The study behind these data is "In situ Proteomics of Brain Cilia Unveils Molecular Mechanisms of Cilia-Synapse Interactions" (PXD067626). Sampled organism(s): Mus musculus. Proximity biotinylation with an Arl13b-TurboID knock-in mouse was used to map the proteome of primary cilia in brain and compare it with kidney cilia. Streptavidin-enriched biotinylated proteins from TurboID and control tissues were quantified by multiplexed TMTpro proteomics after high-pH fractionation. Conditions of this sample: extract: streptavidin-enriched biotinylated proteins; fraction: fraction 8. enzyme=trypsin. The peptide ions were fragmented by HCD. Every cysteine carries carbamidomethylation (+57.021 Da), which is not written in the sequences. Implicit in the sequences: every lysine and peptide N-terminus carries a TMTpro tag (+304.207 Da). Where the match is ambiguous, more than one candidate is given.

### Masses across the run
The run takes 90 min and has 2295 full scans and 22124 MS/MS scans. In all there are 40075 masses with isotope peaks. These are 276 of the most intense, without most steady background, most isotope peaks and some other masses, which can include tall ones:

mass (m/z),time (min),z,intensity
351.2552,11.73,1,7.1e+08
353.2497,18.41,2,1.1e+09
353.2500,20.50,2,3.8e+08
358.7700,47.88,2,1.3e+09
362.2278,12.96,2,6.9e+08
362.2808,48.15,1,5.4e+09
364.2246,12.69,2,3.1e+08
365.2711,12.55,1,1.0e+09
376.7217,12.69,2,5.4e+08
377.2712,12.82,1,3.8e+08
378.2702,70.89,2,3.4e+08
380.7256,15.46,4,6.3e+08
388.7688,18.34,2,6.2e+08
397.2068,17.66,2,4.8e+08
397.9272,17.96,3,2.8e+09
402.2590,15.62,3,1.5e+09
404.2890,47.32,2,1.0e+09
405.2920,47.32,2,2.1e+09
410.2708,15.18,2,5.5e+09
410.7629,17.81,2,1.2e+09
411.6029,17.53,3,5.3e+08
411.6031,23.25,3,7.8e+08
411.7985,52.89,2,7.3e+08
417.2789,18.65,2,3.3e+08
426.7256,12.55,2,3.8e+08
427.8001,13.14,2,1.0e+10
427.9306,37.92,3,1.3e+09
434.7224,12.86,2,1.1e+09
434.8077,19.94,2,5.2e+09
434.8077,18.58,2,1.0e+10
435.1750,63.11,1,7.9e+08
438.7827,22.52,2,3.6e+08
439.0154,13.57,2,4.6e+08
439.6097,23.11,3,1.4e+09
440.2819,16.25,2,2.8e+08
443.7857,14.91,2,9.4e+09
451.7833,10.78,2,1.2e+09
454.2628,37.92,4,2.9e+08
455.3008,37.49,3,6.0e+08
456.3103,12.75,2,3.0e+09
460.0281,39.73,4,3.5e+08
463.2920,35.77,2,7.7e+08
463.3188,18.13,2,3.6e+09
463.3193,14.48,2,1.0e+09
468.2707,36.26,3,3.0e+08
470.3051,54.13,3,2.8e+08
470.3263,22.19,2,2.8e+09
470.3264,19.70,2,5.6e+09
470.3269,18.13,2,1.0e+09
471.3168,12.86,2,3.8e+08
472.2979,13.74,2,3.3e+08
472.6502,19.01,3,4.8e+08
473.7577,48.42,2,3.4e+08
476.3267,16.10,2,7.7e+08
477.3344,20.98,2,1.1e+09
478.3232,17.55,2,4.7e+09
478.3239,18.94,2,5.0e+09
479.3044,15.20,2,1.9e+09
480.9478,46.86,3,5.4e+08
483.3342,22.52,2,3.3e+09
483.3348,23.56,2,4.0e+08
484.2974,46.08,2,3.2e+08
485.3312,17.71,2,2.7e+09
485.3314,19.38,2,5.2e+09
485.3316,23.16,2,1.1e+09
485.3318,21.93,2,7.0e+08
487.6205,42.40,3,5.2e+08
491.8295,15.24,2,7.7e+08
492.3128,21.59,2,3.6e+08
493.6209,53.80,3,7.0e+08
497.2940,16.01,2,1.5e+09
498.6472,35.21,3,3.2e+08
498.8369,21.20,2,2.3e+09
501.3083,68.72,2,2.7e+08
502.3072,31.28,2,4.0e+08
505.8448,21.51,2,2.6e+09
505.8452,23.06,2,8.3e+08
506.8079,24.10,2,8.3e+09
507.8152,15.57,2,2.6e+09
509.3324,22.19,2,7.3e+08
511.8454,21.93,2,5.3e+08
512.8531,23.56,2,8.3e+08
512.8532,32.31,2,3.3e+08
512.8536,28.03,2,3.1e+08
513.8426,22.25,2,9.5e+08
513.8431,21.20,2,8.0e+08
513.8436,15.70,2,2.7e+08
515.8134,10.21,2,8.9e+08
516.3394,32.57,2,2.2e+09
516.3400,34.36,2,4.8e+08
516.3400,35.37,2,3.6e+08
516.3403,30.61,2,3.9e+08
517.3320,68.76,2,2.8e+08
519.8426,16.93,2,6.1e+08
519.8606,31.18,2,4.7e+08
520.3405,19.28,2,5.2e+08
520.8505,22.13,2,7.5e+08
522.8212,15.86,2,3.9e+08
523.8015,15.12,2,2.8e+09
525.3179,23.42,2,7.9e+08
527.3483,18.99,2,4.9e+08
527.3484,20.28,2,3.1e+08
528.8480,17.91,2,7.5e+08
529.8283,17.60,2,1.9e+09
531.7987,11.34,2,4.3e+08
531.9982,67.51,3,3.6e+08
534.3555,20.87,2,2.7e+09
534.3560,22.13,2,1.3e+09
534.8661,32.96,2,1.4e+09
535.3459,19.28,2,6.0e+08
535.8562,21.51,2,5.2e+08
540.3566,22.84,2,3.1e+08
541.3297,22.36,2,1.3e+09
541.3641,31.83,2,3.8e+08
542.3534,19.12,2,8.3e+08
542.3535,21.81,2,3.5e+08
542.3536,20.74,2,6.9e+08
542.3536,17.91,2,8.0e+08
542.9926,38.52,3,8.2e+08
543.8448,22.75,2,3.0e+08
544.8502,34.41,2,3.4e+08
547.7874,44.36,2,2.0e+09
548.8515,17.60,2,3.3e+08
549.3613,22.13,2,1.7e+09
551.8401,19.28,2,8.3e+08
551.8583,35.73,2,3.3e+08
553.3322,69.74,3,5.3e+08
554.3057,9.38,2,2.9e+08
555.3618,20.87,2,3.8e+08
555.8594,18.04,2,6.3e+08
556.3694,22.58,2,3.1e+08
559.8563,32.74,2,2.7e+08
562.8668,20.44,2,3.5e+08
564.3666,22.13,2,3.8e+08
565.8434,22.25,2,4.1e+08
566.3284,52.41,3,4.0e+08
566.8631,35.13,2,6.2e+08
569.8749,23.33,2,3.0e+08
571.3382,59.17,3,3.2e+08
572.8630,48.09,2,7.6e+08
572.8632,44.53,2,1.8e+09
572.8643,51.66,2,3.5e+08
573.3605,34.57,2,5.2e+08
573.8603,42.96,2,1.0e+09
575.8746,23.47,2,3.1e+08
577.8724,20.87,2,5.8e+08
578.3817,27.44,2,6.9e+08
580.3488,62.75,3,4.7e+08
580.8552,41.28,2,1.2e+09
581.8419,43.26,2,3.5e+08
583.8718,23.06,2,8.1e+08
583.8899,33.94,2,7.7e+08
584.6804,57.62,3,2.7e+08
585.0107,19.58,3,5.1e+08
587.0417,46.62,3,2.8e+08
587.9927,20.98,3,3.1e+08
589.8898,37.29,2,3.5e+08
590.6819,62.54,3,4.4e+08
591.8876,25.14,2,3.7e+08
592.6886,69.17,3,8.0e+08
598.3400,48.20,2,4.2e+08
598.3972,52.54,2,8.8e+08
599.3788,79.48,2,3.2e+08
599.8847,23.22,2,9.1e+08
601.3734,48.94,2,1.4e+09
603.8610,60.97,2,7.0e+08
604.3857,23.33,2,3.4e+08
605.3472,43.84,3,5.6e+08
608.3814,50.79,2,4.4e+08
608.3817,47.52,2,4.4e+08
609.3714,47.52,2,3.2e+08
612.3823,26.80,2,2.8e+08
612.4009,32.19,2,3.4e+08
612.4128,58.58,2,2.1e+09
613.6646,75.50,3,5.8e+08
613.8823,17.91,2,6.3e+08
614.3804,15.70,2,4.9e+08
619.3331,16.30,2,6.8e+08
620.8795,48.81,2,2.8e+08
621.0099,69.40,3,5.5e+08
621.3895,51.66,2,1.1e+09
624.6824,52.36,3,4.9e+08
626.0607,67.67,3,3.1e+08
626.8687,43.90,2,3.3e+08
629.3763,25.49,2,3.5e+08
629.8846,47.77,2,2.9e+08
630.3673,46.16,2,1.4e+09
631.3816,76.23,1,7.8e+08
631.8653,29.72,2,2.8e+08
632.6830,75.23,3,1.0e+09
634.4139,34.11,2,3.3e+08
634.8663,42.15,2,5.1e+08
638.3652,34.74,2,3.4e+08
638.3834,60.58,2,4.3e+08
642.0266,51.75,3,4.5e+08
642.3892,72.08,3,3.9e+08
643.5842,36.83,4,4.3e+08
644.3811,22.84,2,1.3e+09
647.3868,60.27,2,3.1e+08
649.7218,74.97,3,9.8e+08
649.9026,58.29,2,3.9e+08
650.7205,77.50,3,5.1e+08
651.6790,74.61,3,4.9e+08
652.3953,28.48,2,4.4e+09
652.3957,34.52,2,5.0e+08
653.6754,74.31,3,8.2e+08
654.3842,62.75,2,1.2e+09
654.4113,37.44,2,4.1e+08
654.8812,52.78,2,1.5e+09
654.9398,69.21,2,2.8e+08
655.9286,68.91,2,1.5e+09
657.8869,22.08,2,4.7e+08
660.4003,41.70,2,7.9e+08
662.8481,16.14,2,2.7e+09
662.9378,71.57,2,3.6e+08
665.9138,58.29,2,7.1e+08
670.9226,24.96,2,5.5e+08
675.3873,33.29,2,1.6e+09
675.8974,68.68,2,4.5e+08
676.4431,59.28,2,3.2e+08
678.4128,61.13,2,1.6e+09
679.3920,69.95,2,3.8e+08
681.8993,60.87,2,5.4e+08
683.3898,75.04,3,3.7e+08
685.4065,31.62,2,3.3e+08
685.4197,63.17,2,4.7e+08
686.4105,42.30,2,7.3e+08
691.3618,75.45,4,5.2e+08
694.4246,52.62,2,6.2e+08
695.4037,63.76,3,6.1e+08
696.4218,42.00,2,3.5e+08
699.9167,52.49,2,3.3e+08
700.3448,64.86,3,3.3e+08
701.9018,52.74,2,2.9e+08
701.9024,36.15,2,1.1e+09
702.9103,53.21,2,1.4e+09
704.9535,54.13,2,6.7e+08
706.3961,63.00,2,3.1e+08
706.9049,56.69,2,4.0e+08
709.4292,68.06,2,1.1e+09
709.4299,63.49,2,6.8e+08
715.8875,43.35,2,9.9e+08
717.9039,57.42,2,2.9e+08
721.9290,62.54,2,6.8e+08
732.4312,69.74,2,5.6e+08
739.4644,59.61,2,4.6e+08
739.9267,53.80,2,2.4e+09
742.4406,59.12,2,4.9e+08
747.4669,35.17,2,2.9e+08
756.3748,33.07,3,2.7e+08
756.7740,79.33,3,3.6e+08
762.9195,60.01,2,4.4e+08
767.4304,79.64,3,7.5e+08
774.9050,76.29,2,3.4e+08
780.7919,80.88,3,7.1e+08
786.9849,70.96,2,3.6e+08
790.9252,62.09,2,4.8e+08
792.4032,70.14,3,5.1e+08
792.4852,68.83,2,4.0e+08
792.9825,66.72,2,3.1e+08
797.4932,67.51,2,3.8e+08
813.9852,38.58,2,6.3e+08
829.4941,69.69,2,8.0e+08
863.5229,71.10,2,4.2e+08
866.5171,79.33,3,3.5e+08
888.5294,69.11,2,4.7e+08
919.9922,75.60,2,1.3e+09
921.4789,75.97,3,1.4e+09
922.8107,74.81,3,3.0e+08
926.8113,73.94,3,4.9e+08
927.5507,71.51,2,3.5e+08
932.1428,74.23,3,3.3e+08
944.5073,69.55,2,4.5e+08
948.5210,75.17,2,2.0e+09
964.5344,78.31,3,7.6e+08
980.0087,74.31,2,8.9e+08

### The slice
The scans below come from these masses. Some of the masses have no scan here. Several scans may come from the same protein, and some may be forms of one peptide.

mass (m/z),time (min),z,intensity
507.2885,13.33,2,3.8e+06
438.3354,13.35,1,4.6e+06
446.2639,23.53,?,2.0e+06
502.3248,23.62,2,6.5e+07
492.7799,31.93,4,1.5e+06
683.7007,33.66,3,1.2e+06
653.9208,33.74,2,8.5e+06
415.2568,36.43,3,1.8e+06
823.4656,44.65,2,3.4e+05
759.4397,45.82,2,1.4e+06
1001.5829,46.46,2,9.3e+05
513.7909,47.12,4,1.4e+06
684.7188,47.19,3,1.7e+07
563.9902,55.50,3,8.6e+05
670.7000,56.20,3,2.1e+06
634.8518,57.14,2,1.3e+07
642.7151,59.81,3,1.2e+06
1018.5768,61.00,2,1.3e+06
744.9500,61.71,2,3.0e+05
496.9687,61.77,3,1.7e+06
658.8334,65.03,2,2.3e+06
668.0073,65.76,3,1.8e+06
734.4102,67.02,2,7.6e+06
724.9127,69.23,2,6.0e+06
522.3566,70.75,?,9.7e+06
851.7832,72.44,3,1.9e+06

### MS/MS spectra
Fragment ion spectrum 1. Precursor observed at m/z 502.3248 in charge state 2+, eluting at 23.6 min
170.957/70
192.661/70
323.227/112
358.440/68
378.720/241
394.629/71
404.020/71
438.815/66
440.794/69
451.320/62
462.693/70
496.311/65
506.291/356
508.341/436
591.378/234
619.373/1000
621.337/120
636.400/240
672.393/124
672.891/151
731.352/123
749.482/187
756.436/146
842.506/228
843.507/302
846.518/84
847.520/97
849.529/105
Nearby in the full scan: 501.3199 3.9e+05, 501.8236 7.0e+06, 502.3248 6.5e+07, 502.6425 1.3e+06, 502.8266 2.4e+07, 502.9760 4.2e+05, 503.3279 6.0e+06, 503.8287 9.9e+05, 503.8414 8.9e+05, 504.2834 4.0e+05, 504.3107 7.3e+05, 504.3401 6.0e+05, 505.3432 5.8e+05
Possible peptides: unassigned

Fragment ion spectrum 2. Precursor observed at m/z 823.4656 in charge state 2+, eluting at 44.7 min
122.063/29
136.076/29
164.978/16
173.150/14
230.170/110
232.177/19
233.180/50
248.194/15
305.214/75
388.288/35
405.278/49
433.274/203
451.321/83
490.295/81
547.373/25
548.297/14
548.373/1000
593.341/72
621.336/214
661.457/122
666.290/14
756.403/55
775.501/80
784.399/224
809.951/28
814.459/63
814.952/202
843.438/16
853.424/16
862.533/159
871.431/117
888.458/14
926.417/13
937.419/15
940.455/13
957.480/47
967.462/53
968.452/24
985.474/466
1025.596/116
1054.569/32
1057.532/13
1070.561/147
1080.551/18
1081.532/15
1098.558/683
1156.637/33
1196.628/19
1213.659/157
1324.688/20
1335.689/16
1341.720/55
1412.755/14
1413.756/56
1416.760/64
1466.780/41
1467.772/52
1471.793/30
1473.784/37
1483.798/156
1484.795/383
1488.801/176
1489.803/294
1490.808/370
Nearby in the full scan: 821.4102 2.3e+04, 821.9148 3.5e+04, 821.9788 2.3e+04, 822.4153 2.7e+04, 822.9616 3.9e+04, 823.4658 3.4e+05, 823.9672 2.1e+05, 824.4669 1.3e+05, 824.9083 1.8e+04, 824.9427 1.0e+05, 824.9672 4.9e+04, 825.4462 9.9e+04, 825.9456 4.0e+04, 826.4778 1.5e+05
Possible peptides:
  QGMYSNLPK, 99%
Source protein: Neurexin-3 (Nrxn3, Q6P9K9)
Peaks accounted for: 136.076 = imm. Y; 305.214 = tag ion; 405.278 = a1; 433.274 = b1; 451.321 = y1; 490.295 = b2; 548.373 = y2; 593.341 = a3; 621.336 = b3; 661.457 = y3; 756.403 = a4; 775.501 = y4; 784.399 = b4; 814.459 = p-H2O^2; 814.952 = p-NH3^2; 843.438 = a5; 853.424 = b5-H2O; 862.533 = y5; 871.431 = b5; 957.480 = a6; 967.462 = b6-H2O; 968.452 = b6-NH3; 985.474 = b6; 1025.596 = y6; 1070.561 = a7; 1080.551 = b7-H2O; 1081.532 = b7-NH3; 1098.558 = b7; 1156.637 = y7; 1196.628 = y8-NH3; 1213.659 = y8

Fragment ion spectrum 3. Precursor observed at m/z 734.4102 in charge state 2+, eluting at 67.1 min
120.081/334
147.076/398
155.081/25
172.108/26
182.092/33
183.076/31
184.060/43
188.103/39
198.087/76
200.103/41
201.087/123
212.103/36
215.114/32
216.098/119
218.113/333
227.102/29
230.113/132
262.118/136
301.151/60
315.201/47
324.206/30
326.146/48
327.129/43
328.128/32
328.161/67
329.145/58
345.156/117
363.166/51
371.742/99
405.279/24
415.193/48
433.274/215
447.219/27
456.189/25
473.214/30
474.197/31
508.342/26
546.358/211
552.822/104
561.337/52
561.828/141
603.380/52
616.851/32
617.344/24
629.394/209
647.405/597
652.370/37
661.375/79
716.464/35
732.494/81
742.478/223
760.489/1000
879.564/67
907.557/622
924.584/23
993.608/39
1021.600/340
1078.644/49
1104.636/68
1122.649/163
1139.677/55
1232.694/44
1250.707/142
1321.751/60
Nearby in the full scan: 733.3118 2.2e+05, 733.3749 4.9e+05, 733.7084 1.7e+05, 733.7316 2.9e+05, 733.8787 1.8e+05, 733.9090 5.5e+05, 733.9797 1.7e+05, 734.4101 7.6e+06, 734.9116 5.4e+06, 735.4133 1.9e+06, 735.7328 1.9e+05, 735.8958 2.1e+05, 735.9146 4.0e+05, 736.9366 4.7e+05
Possible peptides:
  QLTIFNTQAQ, 99%
Source protein: Neurexin-3 (Nrxn3, Q6P9K9)
Peaks accounted for: 120.081 = imm. F; 147.076 = y1; 188.103 = int. NT-CO; 198.087 = int. NT-H2O; 200.103 = y2-H2O; 201.087 = y2-NH3; 212.103 = int. TQ-H2O; 216.098 = int. NT; 218.113 = y2; 230.113 = int. TQ; 262.118 = int. FN; 301.151 = int. TQA; 328.161 = y3-H2O; 329.145 = y3-NH3; 345.156 = int. FNT-H2O; 363.166 = int. FNT; 405.279 = a1; 415.193 = int. NTQA; 433.274 = b1; 447.219 = y4; 546.358 = b2; 629.394 = b3-H2O; 647.405 = b3; 732.494 = a4; 742.478 = b4-H2O; 760.489 = b4; 879.564 = a5; 907.557 = b5; 993.608 = a6; 1021.600 = b6; 1104.636 = b7-H2O; 1122.649 = b7; 1232.694 = b8-H2O; 1250.707 = b8; 1321.751 = b9

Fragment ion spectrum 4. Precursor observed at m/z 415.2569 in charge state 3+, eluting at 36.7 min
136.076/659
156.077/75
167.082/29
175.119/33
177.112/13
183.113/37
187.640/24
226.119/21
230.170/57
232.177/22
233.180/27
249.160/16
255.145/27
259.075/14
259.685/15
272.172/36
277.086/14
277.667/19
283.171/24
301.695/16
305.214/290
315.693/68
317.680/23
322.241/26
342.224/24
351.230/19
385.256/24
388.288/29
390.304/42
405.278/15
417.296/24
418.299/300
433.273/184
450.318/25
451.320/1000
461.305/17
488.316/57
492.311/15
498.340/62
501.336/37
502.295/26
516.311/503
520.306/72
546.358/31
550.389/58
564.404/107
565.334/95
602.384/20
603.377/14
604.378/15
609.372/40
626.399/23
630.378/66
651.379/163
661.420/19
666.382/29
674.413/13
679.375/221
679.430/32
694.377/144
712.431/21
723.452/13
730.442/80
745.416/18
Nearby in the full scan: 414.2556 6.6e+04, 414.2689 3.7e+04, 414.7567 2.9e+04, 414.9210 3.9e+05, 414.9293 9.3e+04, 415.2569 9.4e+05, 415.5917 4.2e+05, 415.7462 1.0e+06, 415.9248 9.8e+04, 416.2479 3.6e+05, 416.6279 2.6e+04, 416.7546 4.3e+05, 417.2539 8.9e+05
Possible peptides:
  QSPQLLPR with an M+1 precursor, 90%
Source protein: Metaxin (Mtx3, D3YTP3)
Peaks accounted for: 175.119 = y1; 255.145 = y2-NH3; 272.172 = y2; 305.214 = tag ion; 385.256 = y3; 405.278 = a1; 433.273 = b1; 492.311 = a2; 498.340 = y4; 502.295 = b2-H2O; 520.306 = b2; 609.372 = y5-NH3; 626.399 = y5; 723.452 = y6; 745.416 = b4

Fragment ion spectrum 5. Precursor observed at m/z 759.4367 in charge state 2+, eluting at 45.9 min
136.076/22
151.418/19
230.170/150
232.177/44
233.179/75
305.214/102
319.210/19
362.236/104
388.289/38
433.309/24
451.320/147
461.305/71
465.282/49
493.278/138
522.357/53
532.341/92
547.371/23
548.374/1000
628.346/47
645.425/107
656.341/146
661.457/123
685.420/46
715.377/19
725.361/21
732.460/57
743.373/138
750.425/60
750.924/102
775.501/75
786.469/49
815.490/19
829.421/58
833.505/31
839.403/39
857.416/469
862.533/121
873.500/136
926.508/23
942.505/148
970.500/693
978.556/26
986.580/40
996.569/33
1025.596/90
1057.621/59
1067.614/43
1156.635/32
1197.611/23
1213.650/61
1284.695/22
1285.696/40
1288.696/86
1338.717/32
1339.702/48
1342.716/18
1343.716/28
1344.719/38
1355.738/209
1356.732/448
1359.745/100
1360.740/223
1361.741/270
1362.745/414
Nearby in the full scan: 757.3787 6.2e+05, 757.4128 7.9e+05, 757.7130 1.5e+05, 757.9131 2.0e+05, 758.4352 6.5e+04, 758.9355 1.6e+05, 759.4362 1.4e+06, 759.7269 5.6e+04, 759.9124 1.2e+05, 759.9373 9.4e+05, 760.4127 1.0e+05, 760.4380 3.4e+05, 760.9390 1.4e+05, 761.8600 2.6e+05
Compared with scan 2, the neutral mass is about 128.06 Da lighter. Recurring here: scan 2's y1, y2, y3, y4, y5, y6 and y7. Moved by the same mass: scan 2's b2 to 362.236 (b1 here), b3 to 493.278 (b2 here), b4 to 656.341 (b3 here), b5 to 743.373 (b4 here), b6 to 857.416 (b5 here).
Possible peptides:
  GMYSNLPK, 99%
Source protein: Neurexin-3 (Nrxn3, Q6P9K9)
Peaks accounted for: 136.076 = imm. Y; 305.214 = tag ion; 362.236 = b1; 433.309 = y1-H2O; 451.320 = y1; 465.282 = a2; 493.278 = b2; 548.374 = y2; 628.346 = a3; 656.341 = b3; 661.457 = y3; 715.377 = a4; 725.361 = b4-H2O; 743.373 = b4; 750.425 = p-H2O^2; 750.924 = p-NH3^2; 775.501 = y4; 829.421 = a5; 839.403 = b5-H2O; 857.416 = b5; 862.533 = y5; 942.505 = a6; 970.500 = b6; 1025.596 = y6; 1156.635 = y7

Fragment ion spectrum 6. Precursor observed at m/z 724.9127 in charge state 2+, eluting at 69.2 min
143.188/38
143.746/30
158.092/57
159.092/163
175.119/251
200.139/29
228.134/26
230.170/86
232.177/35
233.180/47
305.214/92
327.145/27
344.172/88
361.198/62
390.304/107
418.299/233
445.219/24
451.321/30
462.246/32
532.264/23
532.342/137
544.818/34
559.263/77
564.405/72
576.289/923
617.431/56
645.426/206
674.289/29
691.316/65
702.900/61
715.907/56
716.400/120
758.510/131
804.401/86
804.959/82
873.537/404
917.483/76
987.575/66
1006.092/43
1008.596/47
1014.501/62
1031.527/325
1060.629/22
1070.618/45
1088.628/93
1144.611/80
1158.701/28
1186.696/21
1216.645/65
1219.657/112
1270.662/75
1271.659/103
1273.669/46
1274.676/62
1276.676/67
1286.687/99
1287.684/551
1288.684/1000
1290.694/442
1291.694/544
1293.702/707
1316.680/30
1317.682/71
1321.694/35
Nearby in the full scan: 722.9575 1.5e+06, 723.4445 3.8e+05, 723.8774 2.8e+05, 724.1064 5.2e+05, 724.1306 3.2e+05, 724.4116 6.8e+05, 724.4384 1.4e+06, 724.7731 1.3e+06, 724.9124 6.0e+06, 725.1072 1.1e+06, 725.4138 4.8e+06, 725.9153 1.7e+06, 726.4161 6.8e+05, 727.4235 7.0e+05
Possible peptides:
  INIIDNTWR, 99%
Source protein: Metaxin (Mtx3, D3YTP3)
Peaks accounted for: 158.092 = y1-NH3; 159.092 = imm. W; 175.119 = y1; 200.139 = int. NI-CO; 228.134 = int. NI; 305.214 = tag ion; 344.172 = y2-NH3; 361.198 = y2; 390.304 = a1; 418.299 = b1; 445.219 = y3-NH3; 462.246 = y3; 532.342 = b2; 559.263 = y4-NH3; 576.289 = y4; 617.431 = a3; 645.426 = b3; 674.289 = y5-NH3; 691.316 = y5; 715.907 = p-H2O^2; 716.400 = p-NH3^2; 758.510 = b4; 804.401 = y6; 873.537 = b5; 917.483 = y7; 987.575 = b6; 1014.501 = y8-NH3; 1031.527 = y8; 1060.629 = a7; 1070.618 = b7-H2O; 1088.628 = b7

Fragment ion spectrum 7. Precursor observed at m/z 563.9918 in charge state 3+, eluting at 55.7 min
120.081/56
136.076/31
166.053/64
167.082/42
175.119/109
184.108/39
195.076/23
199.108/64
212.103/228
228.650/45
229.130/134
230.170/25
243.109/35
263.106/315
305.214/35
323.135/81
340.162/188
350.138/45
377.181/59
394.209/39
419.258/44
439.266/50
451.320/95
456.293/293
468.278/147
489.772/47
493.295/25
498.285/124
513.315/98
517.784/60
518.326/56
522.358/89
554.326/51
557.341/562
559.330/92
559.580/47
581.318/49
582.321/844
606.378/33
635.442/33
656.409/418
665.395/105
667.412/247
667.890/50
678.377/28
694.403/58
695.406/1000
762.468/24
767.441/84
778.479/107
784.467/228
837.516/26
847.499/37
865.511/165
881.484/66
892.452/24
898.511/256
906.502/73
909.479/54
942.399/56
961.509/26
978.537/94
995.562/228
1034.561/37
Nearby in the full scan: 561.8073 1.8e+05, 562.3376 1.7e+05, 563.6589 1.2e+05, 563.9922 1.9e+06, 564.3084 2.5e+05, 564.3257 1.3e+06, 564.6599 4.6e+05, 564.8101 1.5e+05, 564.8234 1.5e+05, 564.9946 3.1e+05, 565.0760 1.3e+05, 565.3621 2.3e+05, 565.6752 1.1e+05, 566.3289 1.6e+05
Possible peptides:
  YNLPNQVTPLAR, 99%
Source protein: Protein bassoon (Bsn, O88737)
Peaks accounted for: 136.076 = imm. Y; 175.119 = y1; 184.108 = int. PN-CO; 199.108 = int. TP; 212.103 = int. PN; 228.650 = y4^2; 229.130 = y2-NH3; 243.109 = int. NQ; 305.214 = tag ion; 340.162 = int. PNQ; 439.266 = y4-NH3; 456.293 = y4; 468.278 = b1; 489.772 = y9-NH3^2; 498.285 = y9^2; 554.326 = a2; 557.341 = y5; 582.321 = b2; 656.409 = y6; 667.412 = a3; 678.377 = b3-NH3; 695.406 = b3; 767.441 = y7-NH3; 784.467 = y7; 881.484 = y8-NH3; 898.511 = y8; 906.502 = b5; 978.537 = y9-NH3; 995.562 = y9; 1034.561 = b6

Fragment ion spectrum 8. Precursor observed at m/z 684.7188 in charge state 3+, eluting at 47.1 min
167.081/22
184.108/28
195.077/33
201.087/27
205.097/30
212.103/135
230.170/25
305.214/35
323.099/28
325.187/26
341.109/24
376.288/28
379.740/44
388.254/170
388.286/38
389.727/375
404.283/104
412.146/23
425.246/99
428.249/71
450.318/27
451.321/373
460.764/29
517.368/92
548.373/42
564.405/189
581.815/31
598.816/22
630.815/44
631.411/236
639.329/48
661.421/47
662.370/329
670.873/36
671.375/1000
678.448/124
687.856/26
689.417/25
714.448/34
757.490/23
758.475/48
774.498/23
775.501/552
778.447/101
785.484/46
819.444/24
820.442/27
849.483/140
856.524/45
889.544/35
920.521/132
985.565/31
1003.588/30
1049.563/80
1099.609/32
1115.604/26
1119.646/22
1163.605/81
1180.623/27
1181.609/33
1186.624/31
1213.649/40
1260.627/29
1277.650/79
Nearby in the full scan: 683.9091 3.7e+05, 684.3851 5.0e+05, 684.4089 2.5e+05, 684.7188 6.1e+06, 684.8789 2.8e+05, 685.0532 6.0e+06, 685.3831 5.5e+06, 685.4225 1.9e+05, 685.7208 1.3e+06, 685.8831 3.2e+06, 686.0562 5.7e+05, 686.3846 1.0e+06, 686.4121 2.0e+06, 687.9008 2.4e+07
Possible peptides:
  VLNM(ox)AAENNPNIK, 99%
Source protein: Neurexin-3 (Nrxn3, Q6P9K9)
Peaks accounted for: 184.108 = int. NP-CO; 201.087 = int. AE; 212.103 = int. NP; 305.214 = tag ion; 325.187 = int. PNI; 376.288 = a1; 379.740 = y4-NH3^2; 388.254 = y4^2; 404.283 = b1; 451.321 = y1; 517.368 = b2; 564.405 = y2; 631.411 = b3; 661.421 = y3-NH3; 678.448 = y3; 714.448 = b4-CH4SO; 757.490 = y4-H2O; 758.475 = y4-NH3; 775.501 = y4; 778.447 = b4; 785.484 = b5-CH4SO; 849.483 = b5; 856.524 = b6-CH4SO; 889.544 = y5; 920.521 = b6; 985.565 = b7-CH4SO; 1003.588 = y6; 1049.563 = b7; 1099.609 = b8-CH4SO; 1115.604 = y7-NH3; 1163.605 = b8; 1213.649 = b9-CH4SO; 1260.627 = b9-NH3; 1277.650 = b9

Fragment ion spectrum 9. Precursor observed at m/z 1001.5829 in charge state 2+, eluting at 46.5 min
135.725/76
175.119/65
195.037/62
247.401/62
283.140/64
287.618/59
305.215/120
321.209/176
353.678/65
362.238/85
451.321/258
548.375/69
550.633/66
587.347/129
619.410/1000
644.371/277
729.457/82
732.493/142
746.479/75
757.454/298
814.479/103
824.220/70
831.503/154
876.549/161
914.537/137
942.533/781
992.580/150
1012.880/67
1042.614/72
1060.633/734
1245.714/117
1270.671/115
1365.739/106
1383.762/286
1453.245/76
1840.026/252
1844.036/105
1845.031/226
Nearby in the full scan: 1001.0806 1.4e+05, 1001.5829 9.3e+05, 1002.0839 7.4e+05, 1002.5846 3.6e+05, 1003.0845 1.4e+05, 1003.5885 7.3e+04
Possible peptides:
  GPQGLGQPSGSLPAK, 99%
Source protein: Protein bassoon (Bsn, O88737)
Peaks accounted for: 283.140 = int. PQG; 305.215 = tag ion; 362.238 = b1; 451.321 = y1; 587.347 = b3; 619.410 = y3; 644.371 = b4; 729.457 = a5; 732.493 = y4; 757.454 = b5; 814.479 = b6; 876.549 = y6; 914.537 = a7; 942.533 = b7; 992.580 = p-H2O^2; 1042.614 = y8-H2O; 1060.633 = y8; 1245.714 = y10; 1270.671 = b11; 1365.739 = b12-H2O; 1383.762 = b12

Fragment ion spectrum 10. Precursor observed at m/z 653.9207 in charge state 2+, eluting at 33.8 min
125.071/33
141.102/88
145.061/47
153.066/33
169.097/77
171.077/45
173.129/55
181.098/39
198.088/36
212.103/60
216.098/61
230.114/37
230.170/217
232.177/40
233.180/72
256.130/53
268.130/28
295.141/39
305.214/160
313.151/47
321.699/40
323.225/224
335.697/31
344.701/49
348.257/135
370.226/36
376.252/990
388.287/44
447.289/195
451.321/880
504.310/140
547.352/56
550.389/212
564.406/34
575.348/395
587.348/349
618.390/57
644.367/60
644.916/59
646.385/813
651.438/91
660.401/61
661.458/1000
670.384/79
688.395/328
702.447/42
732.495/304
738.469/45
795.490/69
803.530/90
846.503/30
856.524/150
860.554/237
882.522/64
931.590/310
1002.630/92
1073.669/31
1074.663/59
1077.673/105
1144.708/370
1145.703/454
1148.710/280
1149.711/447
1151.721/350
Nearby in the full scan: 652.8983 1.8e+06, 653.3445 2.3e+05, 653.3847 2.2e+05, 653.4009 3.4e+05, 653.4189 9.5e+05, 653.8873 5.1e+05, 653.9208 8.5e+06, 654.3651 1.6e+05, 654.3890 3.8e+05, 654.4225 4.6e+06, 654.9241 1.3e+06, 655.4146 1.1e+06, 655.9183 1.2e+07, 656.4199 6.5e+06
Possible peptides:
  AAGAAPLK, 99%
Source protein: Protein bassoon (Bsn, O88737)
Peaks accounted for: 141.102 = int. AP-CO; 169.097 = int. AP; 305.214 = tag ion; 348.257 = a1; 376.252 = b1; 447.289 = b2; 451.321 = y1; 504.310 = b3; 547.352 = a4; 564.406 = y2; 575.348 = b4; 618.390 = a5; 644.916 = p-H2O^2; 646.385 = b5; 661.458 = y3; 732.495 = y4; 803.530 = y5; 856.524 = b7; 860.554 = y6; 931.590 = y7

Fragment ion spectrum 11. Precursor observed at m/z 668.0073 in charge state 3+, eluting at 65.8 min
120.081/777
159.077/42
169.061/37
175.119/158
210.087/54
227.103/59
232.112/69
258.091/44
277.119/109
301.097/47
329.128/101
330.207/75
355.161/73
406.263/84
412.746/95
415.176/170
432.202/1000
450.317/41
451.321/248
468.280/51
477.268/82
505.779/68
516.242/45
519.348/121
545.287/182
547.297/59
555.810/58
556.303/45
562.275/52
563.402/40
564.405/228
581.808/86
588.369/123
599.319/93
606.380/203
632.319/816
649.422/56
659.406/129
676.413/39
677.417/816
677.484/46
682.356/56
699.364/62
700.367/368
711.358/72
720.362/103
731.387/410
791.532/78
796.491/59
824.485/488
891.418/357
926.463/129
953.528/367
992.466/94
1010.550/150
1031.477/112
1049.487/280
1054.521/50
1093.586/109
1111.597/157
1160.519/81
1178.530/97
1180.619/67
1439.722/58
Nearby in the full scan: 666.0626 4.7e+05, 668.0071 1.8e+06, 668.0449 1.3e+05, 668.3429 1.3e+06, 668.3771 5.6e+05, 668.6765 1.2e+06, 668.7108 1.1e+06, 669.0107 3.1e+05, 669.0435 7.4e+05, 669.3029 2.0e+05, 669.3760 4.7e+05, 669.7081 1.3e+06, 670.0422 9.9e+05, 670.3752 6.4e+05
Possible peptides:
  TISAFEGTCVSIPCR, 99%
Source protein: Myelin-associated glycoprotein (Mag, P20917)
Peaks accounted for: 120.081 = imm. F; 159.077 = int. SA; 175.119 = y1; 258.091 = int. PC; 277.119 = int. FE; 406.263 = b1; 415.176 = y3-NH3; 432.202 = y3; 516.242 = y9-H2O^2; 519.348 = b2; 545.287 = y4; 588.369 = b3-H2O; 606.380 = b3; 632.319 = y5; 649.422 = a4; 659.406 = b4-H2O; 677.417 = b4; 731.387 = y6; 796.491 = a5; 824.485 = b5; 891.418 = y7; 953.528 = b6; 992.466 = y8; 1010.550 = b7; 1031.477 = y9-H2O; 1049.487 = y9; 1093.586 = b8-H2O; 1111.597 = b8; 1160.519 = y10-H2O; 1178.530 = y10; 1439.722 = b11-H2O

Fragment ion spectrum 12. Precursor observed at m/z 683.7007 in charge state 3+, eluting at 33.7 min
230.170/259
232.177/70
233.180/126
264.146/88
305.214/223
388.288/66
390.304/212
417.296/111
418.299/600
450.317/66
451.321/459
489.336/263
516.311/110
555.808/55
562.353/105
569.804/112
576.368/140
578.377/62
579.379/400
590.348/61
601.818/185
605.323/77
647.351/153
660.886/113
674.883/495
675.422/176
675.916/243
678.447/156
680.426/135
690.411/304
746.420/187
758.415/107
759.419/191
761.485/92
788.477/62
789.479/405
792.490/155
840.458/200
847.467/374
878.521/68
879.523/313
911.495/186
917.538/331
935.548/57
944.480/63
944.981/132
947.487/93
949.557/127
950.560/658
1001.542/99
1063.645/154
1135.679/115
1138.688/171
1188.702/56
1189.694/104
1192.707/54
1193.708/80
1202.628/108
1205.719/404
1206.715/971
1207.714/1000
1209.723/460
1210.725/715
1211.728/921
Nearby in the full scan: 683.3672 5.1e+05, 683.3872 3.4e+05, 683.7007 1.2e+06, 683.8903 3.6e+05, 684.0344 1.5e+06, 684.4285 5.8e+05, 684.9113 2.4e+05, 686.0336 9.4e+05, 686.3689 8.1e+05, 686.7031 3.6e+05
Possible peptides:
  PNMVTPGHACTQK, 99%
Source protein: Fructose-bisphosphate aldolase A (Aldoa, P05064)
Peaks accounted for: 305.214 = tag ion; 451.321 = y1; 516.311 = b2; 562.353 = y2-NH3; 569.804 = b8^2; 579.379 = y2; 601.818 = y8^2; 605.323 = b9^2; 647.351 = b3; 680.426 = y3; 746.420 = b4; 840.458 = y4; 847.467 = b5; 911.495 = y5; 1001.542 = b7; 1202.628 = y8

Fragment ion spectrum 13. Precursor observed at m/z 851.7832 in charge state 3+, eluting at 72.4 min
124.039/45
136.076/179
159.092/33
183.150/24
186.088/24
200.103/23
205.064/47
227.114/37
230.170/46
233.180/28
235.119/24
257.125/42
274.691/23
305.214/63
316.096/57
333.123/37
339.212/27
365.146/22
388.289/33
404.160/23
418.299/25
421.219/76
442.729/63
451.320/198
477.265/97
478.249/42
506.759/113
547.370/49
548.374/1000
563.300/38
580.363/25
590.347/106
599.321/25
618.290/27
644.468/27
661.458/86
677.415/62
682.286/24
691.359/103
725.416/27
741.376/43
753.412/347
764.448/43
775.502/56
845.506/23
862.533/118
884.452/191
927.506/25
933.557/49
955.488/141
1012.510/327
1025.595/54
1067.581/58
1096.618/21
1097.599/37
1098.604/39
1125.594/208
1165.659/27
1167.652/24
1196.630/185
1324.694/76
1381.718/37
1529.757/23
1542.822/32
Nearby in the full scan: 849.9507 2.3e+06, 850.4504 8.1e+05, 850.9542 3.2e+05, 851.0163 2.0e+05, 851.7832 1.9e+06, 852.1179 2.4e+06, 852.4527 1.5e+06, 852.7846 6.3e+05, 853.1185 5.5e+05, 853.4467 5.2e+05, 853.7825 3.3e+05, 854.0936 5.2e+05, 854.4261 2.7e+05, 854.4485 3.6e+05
Compared with scan 2, the neutral mass is about 907.41 Da heavier. Recurring here: scan 2's y1, y2, y3, y4, y5 and y6.
Possible peptides:
  GDLYMAGLAQGM(ox)YSNLPK, 99%
Source protein: Neurexin-3 (Nrxn3, Q6P9K9)
Peaks accounted for: 136.076 = imm. Y; 186.088 = int. QG; 200.103 = int. AQ; 205.064 = int. GM(ox); 257.125 = int. AQG; 274.691 = y2^2; 305.214 = tag ion; 333.123 = int. QGM(ox); 365.146 = int. YSN; 404.160 = int. AQGM(ox); 451.320 = y1; 477.265 = b2; 548.374 = y2; 590.347 = b3; 661.458 = y3; 725.416 = a4; 753.412 = b4; 775.502 = y4; 845.506 = y5-NH3; 862.533 = y5; 884.452 = b5; 955.488 = b6; 1012.510 = b7; 1025.595 = y6; 1097.599 = a8; 1098.604 = a8+i; 1125.594 = b8; 1165.659 = y8-CH4SO; 1196.630 = b9; 1324.694 = b10; 1381.718 = b11

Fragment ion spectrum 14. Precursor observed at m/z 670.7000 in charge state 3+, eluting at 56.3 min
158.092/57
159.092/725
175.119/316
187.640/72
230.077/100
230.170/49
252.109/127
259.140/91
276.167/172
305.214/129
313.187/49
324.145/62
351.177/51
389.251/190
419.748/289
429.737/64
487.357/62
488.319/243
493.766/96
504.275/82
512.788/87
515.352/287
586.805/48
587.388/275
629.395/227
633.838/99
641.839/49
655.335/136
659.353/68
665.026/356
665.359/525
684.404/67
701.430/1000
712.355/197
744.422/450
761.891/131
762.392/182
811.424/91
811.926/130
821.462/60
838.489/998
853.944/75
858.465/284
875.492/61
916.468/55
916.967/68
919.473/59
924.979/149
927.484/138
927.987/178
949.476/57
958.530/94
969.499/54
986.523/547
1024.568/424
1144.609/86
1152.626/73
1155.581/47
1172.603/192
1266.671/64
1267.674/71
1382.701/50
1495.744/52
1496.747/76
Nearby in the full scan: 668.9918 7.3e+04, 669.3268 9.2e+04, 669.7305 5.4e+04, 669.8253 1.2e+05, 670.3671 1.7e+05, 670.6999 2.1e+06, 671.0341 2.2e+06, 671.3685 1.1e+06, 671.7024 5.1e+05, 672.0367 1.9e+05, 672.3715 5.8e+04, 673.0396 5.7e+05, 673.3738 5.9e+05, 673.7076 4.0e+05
Possible peptides:
  PLNDNQWHNVVITR, 99%
Source protein: Neurexin-3 (Nrxn3, Q6P9K9)
Peaks accounted for: 158.092 = y1-NH3; 159.092 = imm. W; 175.119 = y1; 230.077 = int. ND; 252.109 = int. HN; 259.140 = y2-NH3; 276.167 = y2; 305.214 = tag ion; 313.187 = int. NVV; 324.145 = int. WH; 351.177 = int. HNV; 389.251 = y3; 419.748 = y7^2; 487.357 = a2; 488.319 = y4; 504.275 = y8-NH3^2; 512.788 = y8^2; 515.352 = b2; 587.388 = y5; 629.395 = b3; 633.838 = y10^2; 655.335 = b8^2; 665.026 = p-NH3^3; 665.359 = p-NH3^3+i; 684.404 = y6-NH3; 701.430 = y6; 712.355 = b9^2; 744.422 = b4; 761.891 = b10^2; 762.392 = b10^2+i; 811.424 = b11^2; 811.926 = b11^2+i; 821.462 = y7-NH3; 838.489 = y7; 858.465 = b5; 958.530 = a6; 969.499 = b6-NH3; 986.523 = b6; 1024.568 = y8; 1144.609 = a7; 1152.626 = y9; 1155.581 = b7-NH3; 1172.603 = b7; 1266.671 = y10; 1267.674 = y10+i; 1495.744 = y12; 1496.747 = y12+i

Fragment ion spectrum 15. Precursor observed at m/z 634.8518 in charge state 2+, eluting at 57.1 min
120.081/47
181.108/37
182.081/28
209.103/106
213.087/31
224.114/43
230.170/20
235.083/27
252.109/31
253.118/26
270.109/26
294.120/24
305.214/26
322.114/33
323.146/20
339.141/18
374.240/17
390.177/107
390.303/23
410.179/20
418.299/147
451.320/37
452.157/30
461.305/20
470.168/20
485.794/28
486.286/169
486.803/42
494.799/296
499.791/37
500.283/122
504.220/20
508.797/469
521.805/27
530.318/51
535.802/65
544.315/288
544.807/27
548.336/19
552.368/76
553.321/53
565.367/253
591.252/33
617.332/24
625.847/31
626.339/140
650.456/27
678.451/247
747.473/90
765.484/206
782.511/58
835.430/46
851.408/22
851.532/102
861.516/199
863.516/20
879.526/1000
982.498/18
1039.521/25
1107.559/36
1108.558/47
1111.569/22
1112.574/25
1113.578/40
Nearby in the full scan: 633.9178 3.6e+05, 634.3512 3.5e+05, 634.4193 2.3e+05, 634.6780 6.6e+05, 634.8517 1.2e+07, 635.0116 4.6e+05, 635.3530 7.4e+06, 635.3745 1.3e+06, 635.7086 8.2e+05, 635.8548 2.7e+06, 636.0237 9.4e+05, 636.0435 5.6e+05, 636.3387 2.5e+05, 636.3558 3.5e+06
Possible peptides:
  LFISNHAY, 99%
Source protein: Fructose-bisphosphate aldolase A (Aldoa, P05064)
Peaks accounted for: 120.081 = imm. F; 181.108 = int. HA-CO; 182.081 = y1; 209.103 = int. HA; 224.114 = int. NH-CO; 252.109 = int. NH; 253.118 = y2; 305.214 = tag ion; 323.146 = int. NHA; 339.141 = int. SNH; 390.177 = y3; 390.303 = a1; 410.179 = int. SNHA; 418.299 = b1; 499.791 = b6-H2O^2; 500.283 = b6-NH3^2; 504.220 = y4; 508.797 = b6^2; 535.802 = b7-NH3^2; 544.315 = b7^2; 565.367 = b2; 591.252 = y5; 625.847 = p-H2O^2; 626.339 = p-NH3^2; 650.456 = a3; 678.451 = b3; 747.473 = b4-H2O; 765.484 = b4; 851.408 = y7; 851.532 = a5; 861.516 = b5-H2O; 879.526 = b5

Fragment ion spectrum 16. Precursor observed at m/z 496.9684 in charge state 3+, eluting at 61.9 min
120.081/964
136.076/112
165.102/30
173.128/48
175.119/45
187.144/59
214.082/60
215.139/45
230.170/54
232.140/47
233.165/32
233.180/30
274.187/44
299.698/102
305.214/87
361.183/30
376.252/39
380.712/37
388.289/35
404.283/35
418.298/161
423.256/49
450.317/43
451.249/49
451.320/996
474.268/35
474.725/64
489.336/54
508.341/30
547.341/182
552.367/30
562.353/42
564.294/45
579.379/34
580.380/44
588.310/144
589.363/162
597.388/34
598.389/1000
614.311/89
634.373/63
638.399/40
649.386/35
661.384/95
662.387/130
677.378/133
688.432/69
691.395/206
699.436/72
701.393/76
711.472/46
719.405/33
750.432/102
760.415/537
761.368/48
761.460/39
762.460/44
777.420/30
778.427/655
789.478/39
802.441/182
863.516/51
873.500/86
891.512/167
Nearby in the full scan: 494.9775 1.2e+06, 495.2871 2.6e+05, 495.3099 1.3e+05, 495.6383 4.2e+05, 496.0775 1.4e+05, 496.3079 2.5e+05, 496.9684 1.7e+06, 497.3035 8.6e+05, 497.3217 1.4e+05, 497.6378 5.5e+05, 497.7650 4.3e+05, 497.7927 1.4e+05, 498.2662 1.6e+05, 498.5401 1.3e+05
Possible peptides:
  LESGSIFK, 99%
Source protein: Eukaryotic peptide chain release factor GTP-binding subunit ERF3B (Gspt2, Q149F3)
Peaks accounted for: 120.081 = imm. F; 299.698 = y2^2; 305.214 = tag ion; 418.298 = b1; 451.320 = y1; 547.341 = b2; 580.380 = y2-H2O; 598.389 = y2; 634.373 = b3; 691.395 = b4; 711.472 = y3; 750.432 = a5; 760.415 = b5-H2O; 778.427 = b5; 863.516 = a6; 873.500 = b6-H2O; 891.512 = b6

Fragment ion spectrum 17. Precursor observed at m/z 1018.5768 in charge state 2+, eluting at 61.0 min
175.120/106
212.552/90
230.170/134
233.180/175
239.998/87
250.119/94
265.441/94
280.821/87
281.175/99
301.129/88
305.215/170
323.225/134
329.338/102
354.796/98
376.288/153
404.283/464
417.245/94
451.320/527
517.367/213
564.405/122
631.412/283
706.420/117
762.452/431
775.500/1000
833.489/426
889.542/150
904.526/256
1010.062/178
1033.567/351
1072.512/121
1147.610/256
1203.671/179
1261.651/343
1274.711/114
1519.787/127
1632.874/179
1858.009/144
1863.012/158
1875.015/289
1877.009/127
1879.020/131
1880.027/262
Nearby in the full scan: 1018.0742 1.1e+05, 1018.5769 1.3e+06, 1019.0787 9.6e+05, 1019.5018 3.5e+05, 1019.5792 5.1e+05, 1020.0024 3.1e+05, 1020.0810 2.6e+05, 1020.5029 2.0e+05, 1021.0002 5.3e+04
Against scan 8, this peptide measures about 16.00 Da lighter. Shared peaks include scan 8's b1, b2, b3, y1, y2, y4 and y5. Shifted by that mass: that scan's b4 to 762.452, b5 to 833.489, b6 to 904.526, b7 to 1033.567, b8 to 1147.610.
Possible peptides:
  VLNMAAENNPNIK, 99%
Source protein: Neurexin-3 (Nrxn3, Q6P9K9)
Peaks accounted for: 305.215 = tag ion; 376.288 = a1; 404.283 = b1; 451.320 = y1; 517.367 = b2; 564.405 = y2; 631.412 = b3; 762.452 = b4; 775.500 = y4; 833.489 = b5; 889.542 = y5; 904.526 = b6; 1010.062 = p-NH3^2; 1033.567 = b7; 1147.610 = b8; 1203.671 = y8; 1261.651 = b9; 1274.711 = y9; 1519.787 = y11; 1632.874 = y12

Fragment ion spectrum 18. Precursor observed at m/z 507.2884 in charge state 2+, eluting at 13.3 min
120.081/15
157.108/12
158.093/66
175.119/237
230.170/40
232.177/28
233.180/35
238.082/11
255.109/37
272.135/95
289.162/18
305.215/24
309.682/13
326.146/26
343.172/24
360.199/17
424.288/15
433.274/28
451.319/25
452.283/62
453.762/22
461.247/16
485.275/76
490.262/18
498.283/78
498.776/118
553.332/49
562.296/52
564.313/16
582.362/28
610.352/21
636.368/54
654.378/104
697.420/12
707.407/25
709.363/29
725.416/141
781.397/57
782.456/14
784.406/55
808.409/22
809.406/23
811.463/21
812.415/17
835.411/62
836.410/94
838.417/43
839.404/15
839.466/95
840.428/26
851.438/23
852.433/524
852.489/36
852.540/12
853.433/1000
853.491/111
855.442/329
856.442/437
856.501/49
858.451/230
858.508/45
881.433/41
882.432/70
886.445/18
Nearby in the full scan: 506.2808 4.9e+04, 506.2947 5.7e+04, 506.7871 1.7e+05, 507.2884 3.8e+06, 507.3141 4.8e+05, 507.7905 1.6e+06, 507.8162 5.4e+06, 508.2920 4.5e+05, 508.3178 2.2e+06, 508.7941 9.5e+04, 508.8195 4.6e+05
Possible peptides:
  FTGATGR, 80%
  another sequence or form, 20%
Source protein: Protein yippee-like 5 (Ypel5, P62700), if the peptide is right
Peaks accounted for: 120.081 = imm. F; 157.108 = y1-H2O; 158.093 = y1-NH3; 175.119 = y1; 305.215 = tag ion; 424.288 = a1; 452.283 = b1; 461.247 = y5; 498.283 = p-H2O^2; 498.776 = p-NH3^2; 553.332 = b2; 562.296 = y6; 582.362 = a3; 610.352 = b3; 811.463 = a6; 839.466 = b6

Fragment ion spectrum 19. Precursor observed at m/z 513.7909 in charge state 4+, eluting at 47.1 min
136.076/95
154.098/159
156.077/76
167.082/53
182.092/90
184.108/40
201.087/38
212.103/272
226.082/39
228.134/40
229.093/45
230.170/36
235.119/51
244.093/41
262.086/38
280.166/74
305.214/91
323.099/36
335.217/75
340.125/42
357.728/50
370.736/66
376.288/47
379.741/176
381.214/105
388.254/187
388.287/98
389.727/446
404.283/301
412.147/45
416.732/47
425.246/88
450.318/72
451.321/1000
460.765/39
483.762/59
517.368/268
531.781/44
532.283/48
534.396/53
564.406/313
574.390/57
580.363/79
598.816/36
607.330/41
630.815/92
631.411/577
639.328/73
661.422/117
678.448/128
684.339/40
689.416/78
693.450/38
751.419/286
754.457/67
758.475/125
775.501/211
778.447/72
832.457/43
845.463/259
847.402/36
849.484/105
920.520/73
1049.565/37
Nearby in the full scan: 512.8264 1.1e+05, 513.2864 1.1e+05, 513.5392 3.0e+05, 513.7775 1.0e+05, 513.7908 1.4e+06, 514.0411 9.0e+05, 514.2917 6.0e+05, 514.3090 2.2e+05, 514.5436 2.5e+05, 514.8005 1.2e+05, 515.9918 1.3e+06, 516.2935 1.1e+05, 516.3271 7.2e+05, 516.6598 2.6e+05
Same neutral mass as scan 8, in a different charge state and at about the same time. Recurring here: that scan's b5, b6, b7, y1, y2, y3, y4 and y4^2.
Possible peptides:
  VLNM(ox)AAENNPNIK, 99%
Source protein: Neurexin-3 (Nrxn3, Q6P9K9)
Peaks accounted for: 184.108 = int. NP-CO; 201.087 = int. AE; 212.103 = int. NP; 226.082 = int. EN-H2O; 228.134 = int. LN; 229.093 = int. NN; 244.093 = int. EN; 262.086 = int. NM(ox); 305.214 = tag ion; 376.288 = a1; 379.741 = y4-NH3^2; 388.254 = y4^2; 404.283 = b1; 451.321 = y1; 517.368 = b2; 564.406 = y2; 631.411 = b3; 661.422 = y3-NH3; 678.448 = y3; 758.475 = y4-NH3; 775.501 = y4; 778.447 = b4; 832.457 = b5-NH3; 849.484 = b5; 920.520 = b6; 1049.565 = b7

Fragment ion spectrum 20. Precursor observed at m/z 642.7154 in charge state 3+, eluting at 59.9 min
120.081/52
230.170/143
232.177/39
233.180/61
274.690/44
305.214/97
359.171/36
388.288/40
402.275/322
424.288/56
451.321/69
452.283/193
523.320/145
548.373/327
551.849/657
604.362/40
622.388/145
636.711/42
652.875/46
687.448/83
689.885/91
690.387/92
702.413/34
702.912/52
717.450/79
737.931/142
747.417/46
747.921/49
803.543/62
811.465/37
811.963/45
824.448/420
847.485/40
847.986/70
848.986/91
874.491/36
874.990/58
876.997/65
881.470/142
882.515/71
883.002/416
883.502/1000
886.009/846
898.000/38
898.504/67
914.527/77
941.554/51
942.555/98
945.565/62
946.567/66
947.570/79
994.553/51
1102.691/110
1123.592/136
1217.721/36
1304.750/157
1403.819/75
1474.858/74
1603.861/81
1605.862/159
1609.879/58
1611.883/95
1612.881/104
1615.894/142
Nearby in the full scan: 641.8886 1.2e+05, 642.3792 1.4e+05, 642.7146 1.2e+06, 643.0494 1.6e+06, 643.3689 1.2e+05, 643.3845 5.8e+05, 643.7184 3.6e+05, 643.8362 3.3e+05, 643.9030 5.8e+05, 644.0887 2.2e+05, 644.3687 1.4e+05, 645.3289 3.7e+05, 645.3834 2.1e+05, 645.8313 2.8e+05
Possible peptides:
  FAVSDGLEVRPK, 99%
Source protein: Solute carrier family 25 member 32 (Slc25a32, Q8BMG8)
Peaks accounted for: 120.081 = imm. F; 274.690 = y2^2; 305.214 = tag ion; 402.275 = y4^2; 424.288 = a1; 451.321 = y1; 452.283 = b1; 523.320 = b2; 548.373 = y2; 551.849 = y7^2; 622.388 = b3; 636.711 = p-H2O^3; 652.875 = y9^2; 687.448 = y3-NH3; 689.885 = b10^2; 690.387 = b10^2+i; 702.413 = y10^2; 702.912 = y10^2+i; 737.931 = y11^2; 803.543 = y4; 824.448 = b5; 881.470 = b6; 994.553 = b7; 1102.691 = y7; 1123.592 = b8; 1217.721 = y8; 1304.750 = y9; 1403.819 = y10; 1474.858 = y11

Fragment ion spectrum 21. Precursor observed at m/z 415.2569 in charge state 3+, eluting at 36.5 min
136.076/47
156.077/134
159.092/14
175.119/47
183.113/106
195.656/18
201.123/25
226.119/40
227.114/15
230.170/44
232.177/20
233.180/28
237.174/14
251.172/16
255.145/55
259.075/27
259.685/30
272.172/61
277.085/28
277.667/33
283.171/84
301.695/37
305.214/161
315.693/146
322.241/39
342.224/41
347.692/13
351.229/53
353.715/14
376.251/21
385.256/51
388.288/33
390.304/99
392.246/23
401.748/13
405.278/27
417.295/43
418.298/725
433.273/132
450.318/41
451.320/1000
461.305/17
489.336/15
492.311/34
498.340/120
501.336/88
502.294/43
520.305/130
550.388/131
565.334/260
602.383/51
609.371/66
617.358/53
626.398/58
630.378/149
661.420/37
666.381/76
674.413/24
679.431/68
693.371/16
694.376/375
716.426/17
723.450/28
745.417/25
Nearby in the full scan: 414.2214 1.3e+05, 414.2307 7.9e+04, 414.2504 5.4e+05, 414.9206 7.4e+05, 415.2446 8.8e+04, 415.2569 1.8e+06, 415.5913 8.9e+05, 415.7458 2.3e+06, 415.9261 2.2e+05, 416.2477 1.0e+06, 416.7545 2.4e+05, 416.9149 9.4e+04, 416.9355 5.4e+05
Possible peptides:
  QSPQLLPR with an M+1 precursor, 99%
Source protein: Metaxin (Mtx3, D3YTP3)
Peaks accounted for: 175.119 = y1; 255.145 = y2-NH3; 272.172 = y2; 305.214 = tag ion; 353.715 = y6-NH3^2; 385.256 = y3; 405.278 = a1; 433.273 = b1; 492.311 = a2; 498.340 = y4; 502.294 = b2-H2O; 520.305 = b2; 609.371 = y5-NH3; 617.358 = b3; 626.398 = y5; 723.450 = y6; 745.417 = b4

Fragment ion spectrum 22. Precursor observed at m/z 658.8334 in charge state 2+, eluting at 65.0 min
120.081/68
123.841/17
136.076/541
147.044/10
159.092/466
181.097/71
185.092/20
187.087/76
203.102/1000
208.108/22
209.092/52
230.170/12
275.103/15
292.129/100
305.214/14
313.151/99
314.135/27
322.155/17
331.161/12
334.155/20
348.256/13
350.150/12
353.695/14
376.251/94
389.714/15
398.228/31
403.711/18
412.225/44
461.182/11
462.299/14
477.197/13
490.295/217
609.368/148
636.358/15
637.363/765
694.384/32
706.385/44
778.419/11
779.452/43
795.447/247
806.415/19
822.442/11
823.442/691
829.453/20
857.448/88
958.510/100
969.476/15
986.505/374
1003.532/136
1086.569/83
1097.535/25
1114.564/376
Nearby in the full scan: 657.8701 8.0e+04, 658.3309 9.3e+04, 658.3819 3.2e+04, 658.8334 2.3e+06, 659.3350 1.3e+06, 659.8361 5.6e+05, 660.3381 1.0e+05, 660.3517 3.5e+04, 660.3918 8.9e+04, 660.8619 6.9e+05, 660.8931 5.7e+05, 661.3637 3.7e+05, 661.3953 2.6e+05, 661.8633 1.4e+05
Possible peptides:
  ANFWYQPS, 99%
Source protein: Histone-arginine methyltransferase CARM1 (Carm1, Q9WVG6)
Peaks accounted for: 120.081 = imm. F; 136.076 = imm. Y; 159.092 = imm. W; 185.092 = y2-H2O; 203.102 = y2; 292.129 = int. YQ; 305.214 = tag ion; 313.151 = y3-H2O; 314.135 = y3-NH3; 322.155 = int. WY-CO; 331.161 = y3; 334.155 = int. FW; 348.256 = a1; 350.150 = int. WY; 376.251 = b1; 462.299 = a2; 477.197 = y4-NH3; 490.295 = b2; 609.368 = a3; 637.363 = b3; 795.447 = a4; 806.415 = b4-NH3; 823.442 = b4; 958.510 = a5; 969.476 = b5-NH3; 986.505 = b5; 1086.569 = a6; 1097.535 = b6-NH3; 1114.564 = b6

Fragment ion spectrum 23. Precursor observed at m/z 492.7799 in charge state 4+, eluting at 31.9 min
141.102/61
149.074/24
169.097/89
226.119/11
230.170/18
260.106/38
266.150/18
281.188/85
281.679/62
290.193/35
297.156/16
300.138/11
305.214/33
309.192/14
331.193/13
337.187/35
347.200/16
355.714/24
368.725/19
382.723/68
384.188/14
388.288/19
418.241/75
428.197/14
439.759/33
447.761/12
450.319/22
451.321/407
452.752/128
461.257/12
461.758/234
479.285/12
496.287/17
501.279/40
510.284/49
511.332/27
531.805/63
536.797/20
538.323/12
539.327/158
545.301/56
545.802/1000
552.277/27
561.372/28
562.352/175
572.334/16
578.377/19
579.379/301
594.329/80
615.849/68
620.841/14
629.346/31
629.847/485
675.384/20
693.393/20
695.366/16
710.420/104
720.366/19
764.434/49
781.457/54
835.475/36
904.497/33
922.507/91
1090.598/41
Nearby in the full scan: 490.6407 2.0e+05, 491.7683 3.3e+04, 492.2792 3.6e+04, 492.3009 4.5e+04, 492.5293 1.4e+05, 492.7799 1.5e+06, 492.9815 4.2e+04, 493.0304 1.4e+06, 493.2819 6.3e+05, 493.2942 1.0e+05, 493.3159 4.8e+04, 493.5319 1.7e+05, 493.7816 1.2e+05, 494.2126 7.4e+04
Possible peptides:
  PHPQASPAPAMQK, 99%
Source protein: Protein bassoon (Bsn, O88737)
Peaks accounted for: 141.102 = int. PA-CO; 169.097 = int. PA; 226.119 = int. PQ; 260.106 = int. MQ; 266.150 = int. PAP; 281.679 = y2-NH3^2; 290.193 = y2^2; 297.156 = int. PQA; 300.138 = int. PAM; 305.214 = tag ion; 337.187 = int. PAPA; 347.200 = y3-NH3^2; 355.714 = y3^2; 382.723 = b4^2; 384.188 = int. PQAS; 418.241 = b5^2; 428.197 = int. PAMQ; 439.759 = y5^2; 451.321 = y1; 452.752 = b6-H2O^2; 461.758 = b6^2; 501.279 = b7-H2O^2; 510.284 = b7^2; 511.332 = a2; 536.797 = b8-H2O^2; 539.327 = b2; 545.802 = b8^2; 552.277 = int. PQASPA; 561.372 = y2-H2O; 562.352 = y2-NH3; 579.379 = y2; 594.329 = b9^2; 620.841 = b10-H2O^2; 629.847 = b10^2; 693.393 = y3-NH3; 695.366 = b11^2; 710.420 = y3; 764.434 = b4; 781.457 = y4; 835.475 = b5; 904.497 = b6-H2O; 922.507 = b6; 1090.598 = b8

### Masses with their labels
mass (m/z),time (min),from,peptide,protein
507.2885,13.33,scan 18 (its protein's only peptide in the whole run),FTGATGR (uncertain),"Ypel5, if the peptide is right (rests on one peptide)"
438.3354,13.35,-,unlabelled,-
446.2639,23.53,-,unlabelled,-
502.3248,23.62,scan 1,unlabelled,-
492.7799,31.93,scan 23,PHPQASPAPAMQK,Bsn
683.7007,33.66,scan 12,PNMVTPGHACTQK,Aldoa
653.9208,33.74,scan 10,AAGAAPLK,Bsn
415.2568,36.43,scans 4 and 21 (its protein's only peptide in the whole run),QSPQLLPR with an M+1 precursor,Mtx3 (rests on one peptide)
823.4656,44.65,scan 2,QGMYSNLPK,Nrxn3
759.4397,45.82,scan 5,GMYSNLPK,Nrxn3
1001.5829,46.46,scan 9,GPQGLGQPSGSLPAK,Bsn
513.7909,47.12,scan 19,VLNM(ox)AAENNPNIK,Nrxn3
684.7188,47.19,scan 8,VLNM(ox)AAENNPNIK,Nrxn3
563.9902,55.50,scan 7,YNLPNQVTPLAR,Bsn
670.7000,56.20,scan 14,PLNDNQWHNVVITR,Nrxn3
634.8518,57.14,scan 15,LFISNHAY,Aldoa
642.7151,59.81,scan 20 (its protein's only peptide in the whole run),FAVSDGLEVRPK,Slc25a32 (rests on one peptide)
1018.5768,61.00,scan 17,VLNMAAENNPNIK,Nrxn3
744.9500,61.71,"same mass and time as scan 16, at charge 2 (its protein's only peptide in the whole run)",LESGSIFK,Gspt2 (rests on one peptide)
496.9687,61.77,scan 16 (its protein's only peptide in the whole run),LESGSIFK,Gspt2 (rests on one peptide)
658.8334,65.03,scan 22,ANFWYQPS,Carm1
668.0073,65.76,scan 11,TISAFEGTCVSIPCR,Mag
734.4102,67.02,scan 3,QLTIFNTQAQ,Nrxn3
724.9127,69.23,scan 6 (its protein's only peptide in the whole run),INIIDNTWR,Mtx3 (rests on one peptide)
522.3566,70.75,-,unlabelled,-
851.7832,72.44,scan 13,GDLYMAGLAQGM(ox)YSNLPK,Nrxn3

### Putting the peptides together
- Scans 2, 3, 5, 8, 13, 14, 17 and 19: 6 peptides of Neurexin-3 (Nrxn3, Q6P9K9). These scans cover residues 948-961, 990-1007, 1238-1247 and 1273-1285 of its 1571 residues.
- Scans 4, 6 and 21: 2 peptides of Metaxin (Mtx3, D3YTP3). These scans cover residues 39-47 and 283-290 of its 312 residues.
- Scans 7, 9, 10 and 23: 4 peptides of Protein bassoon (Bsn, O88737). These scans cover residues 546-553, 556-570, 1807-1818 and 3690-3702 of its 3942 residues.
- Scans 12 and 15: 2 peptides of Fructose-bisphosphate aldolase A (Aldoa, P05064). These scans cover residues 231-243 and 357-364 of its 364 residues.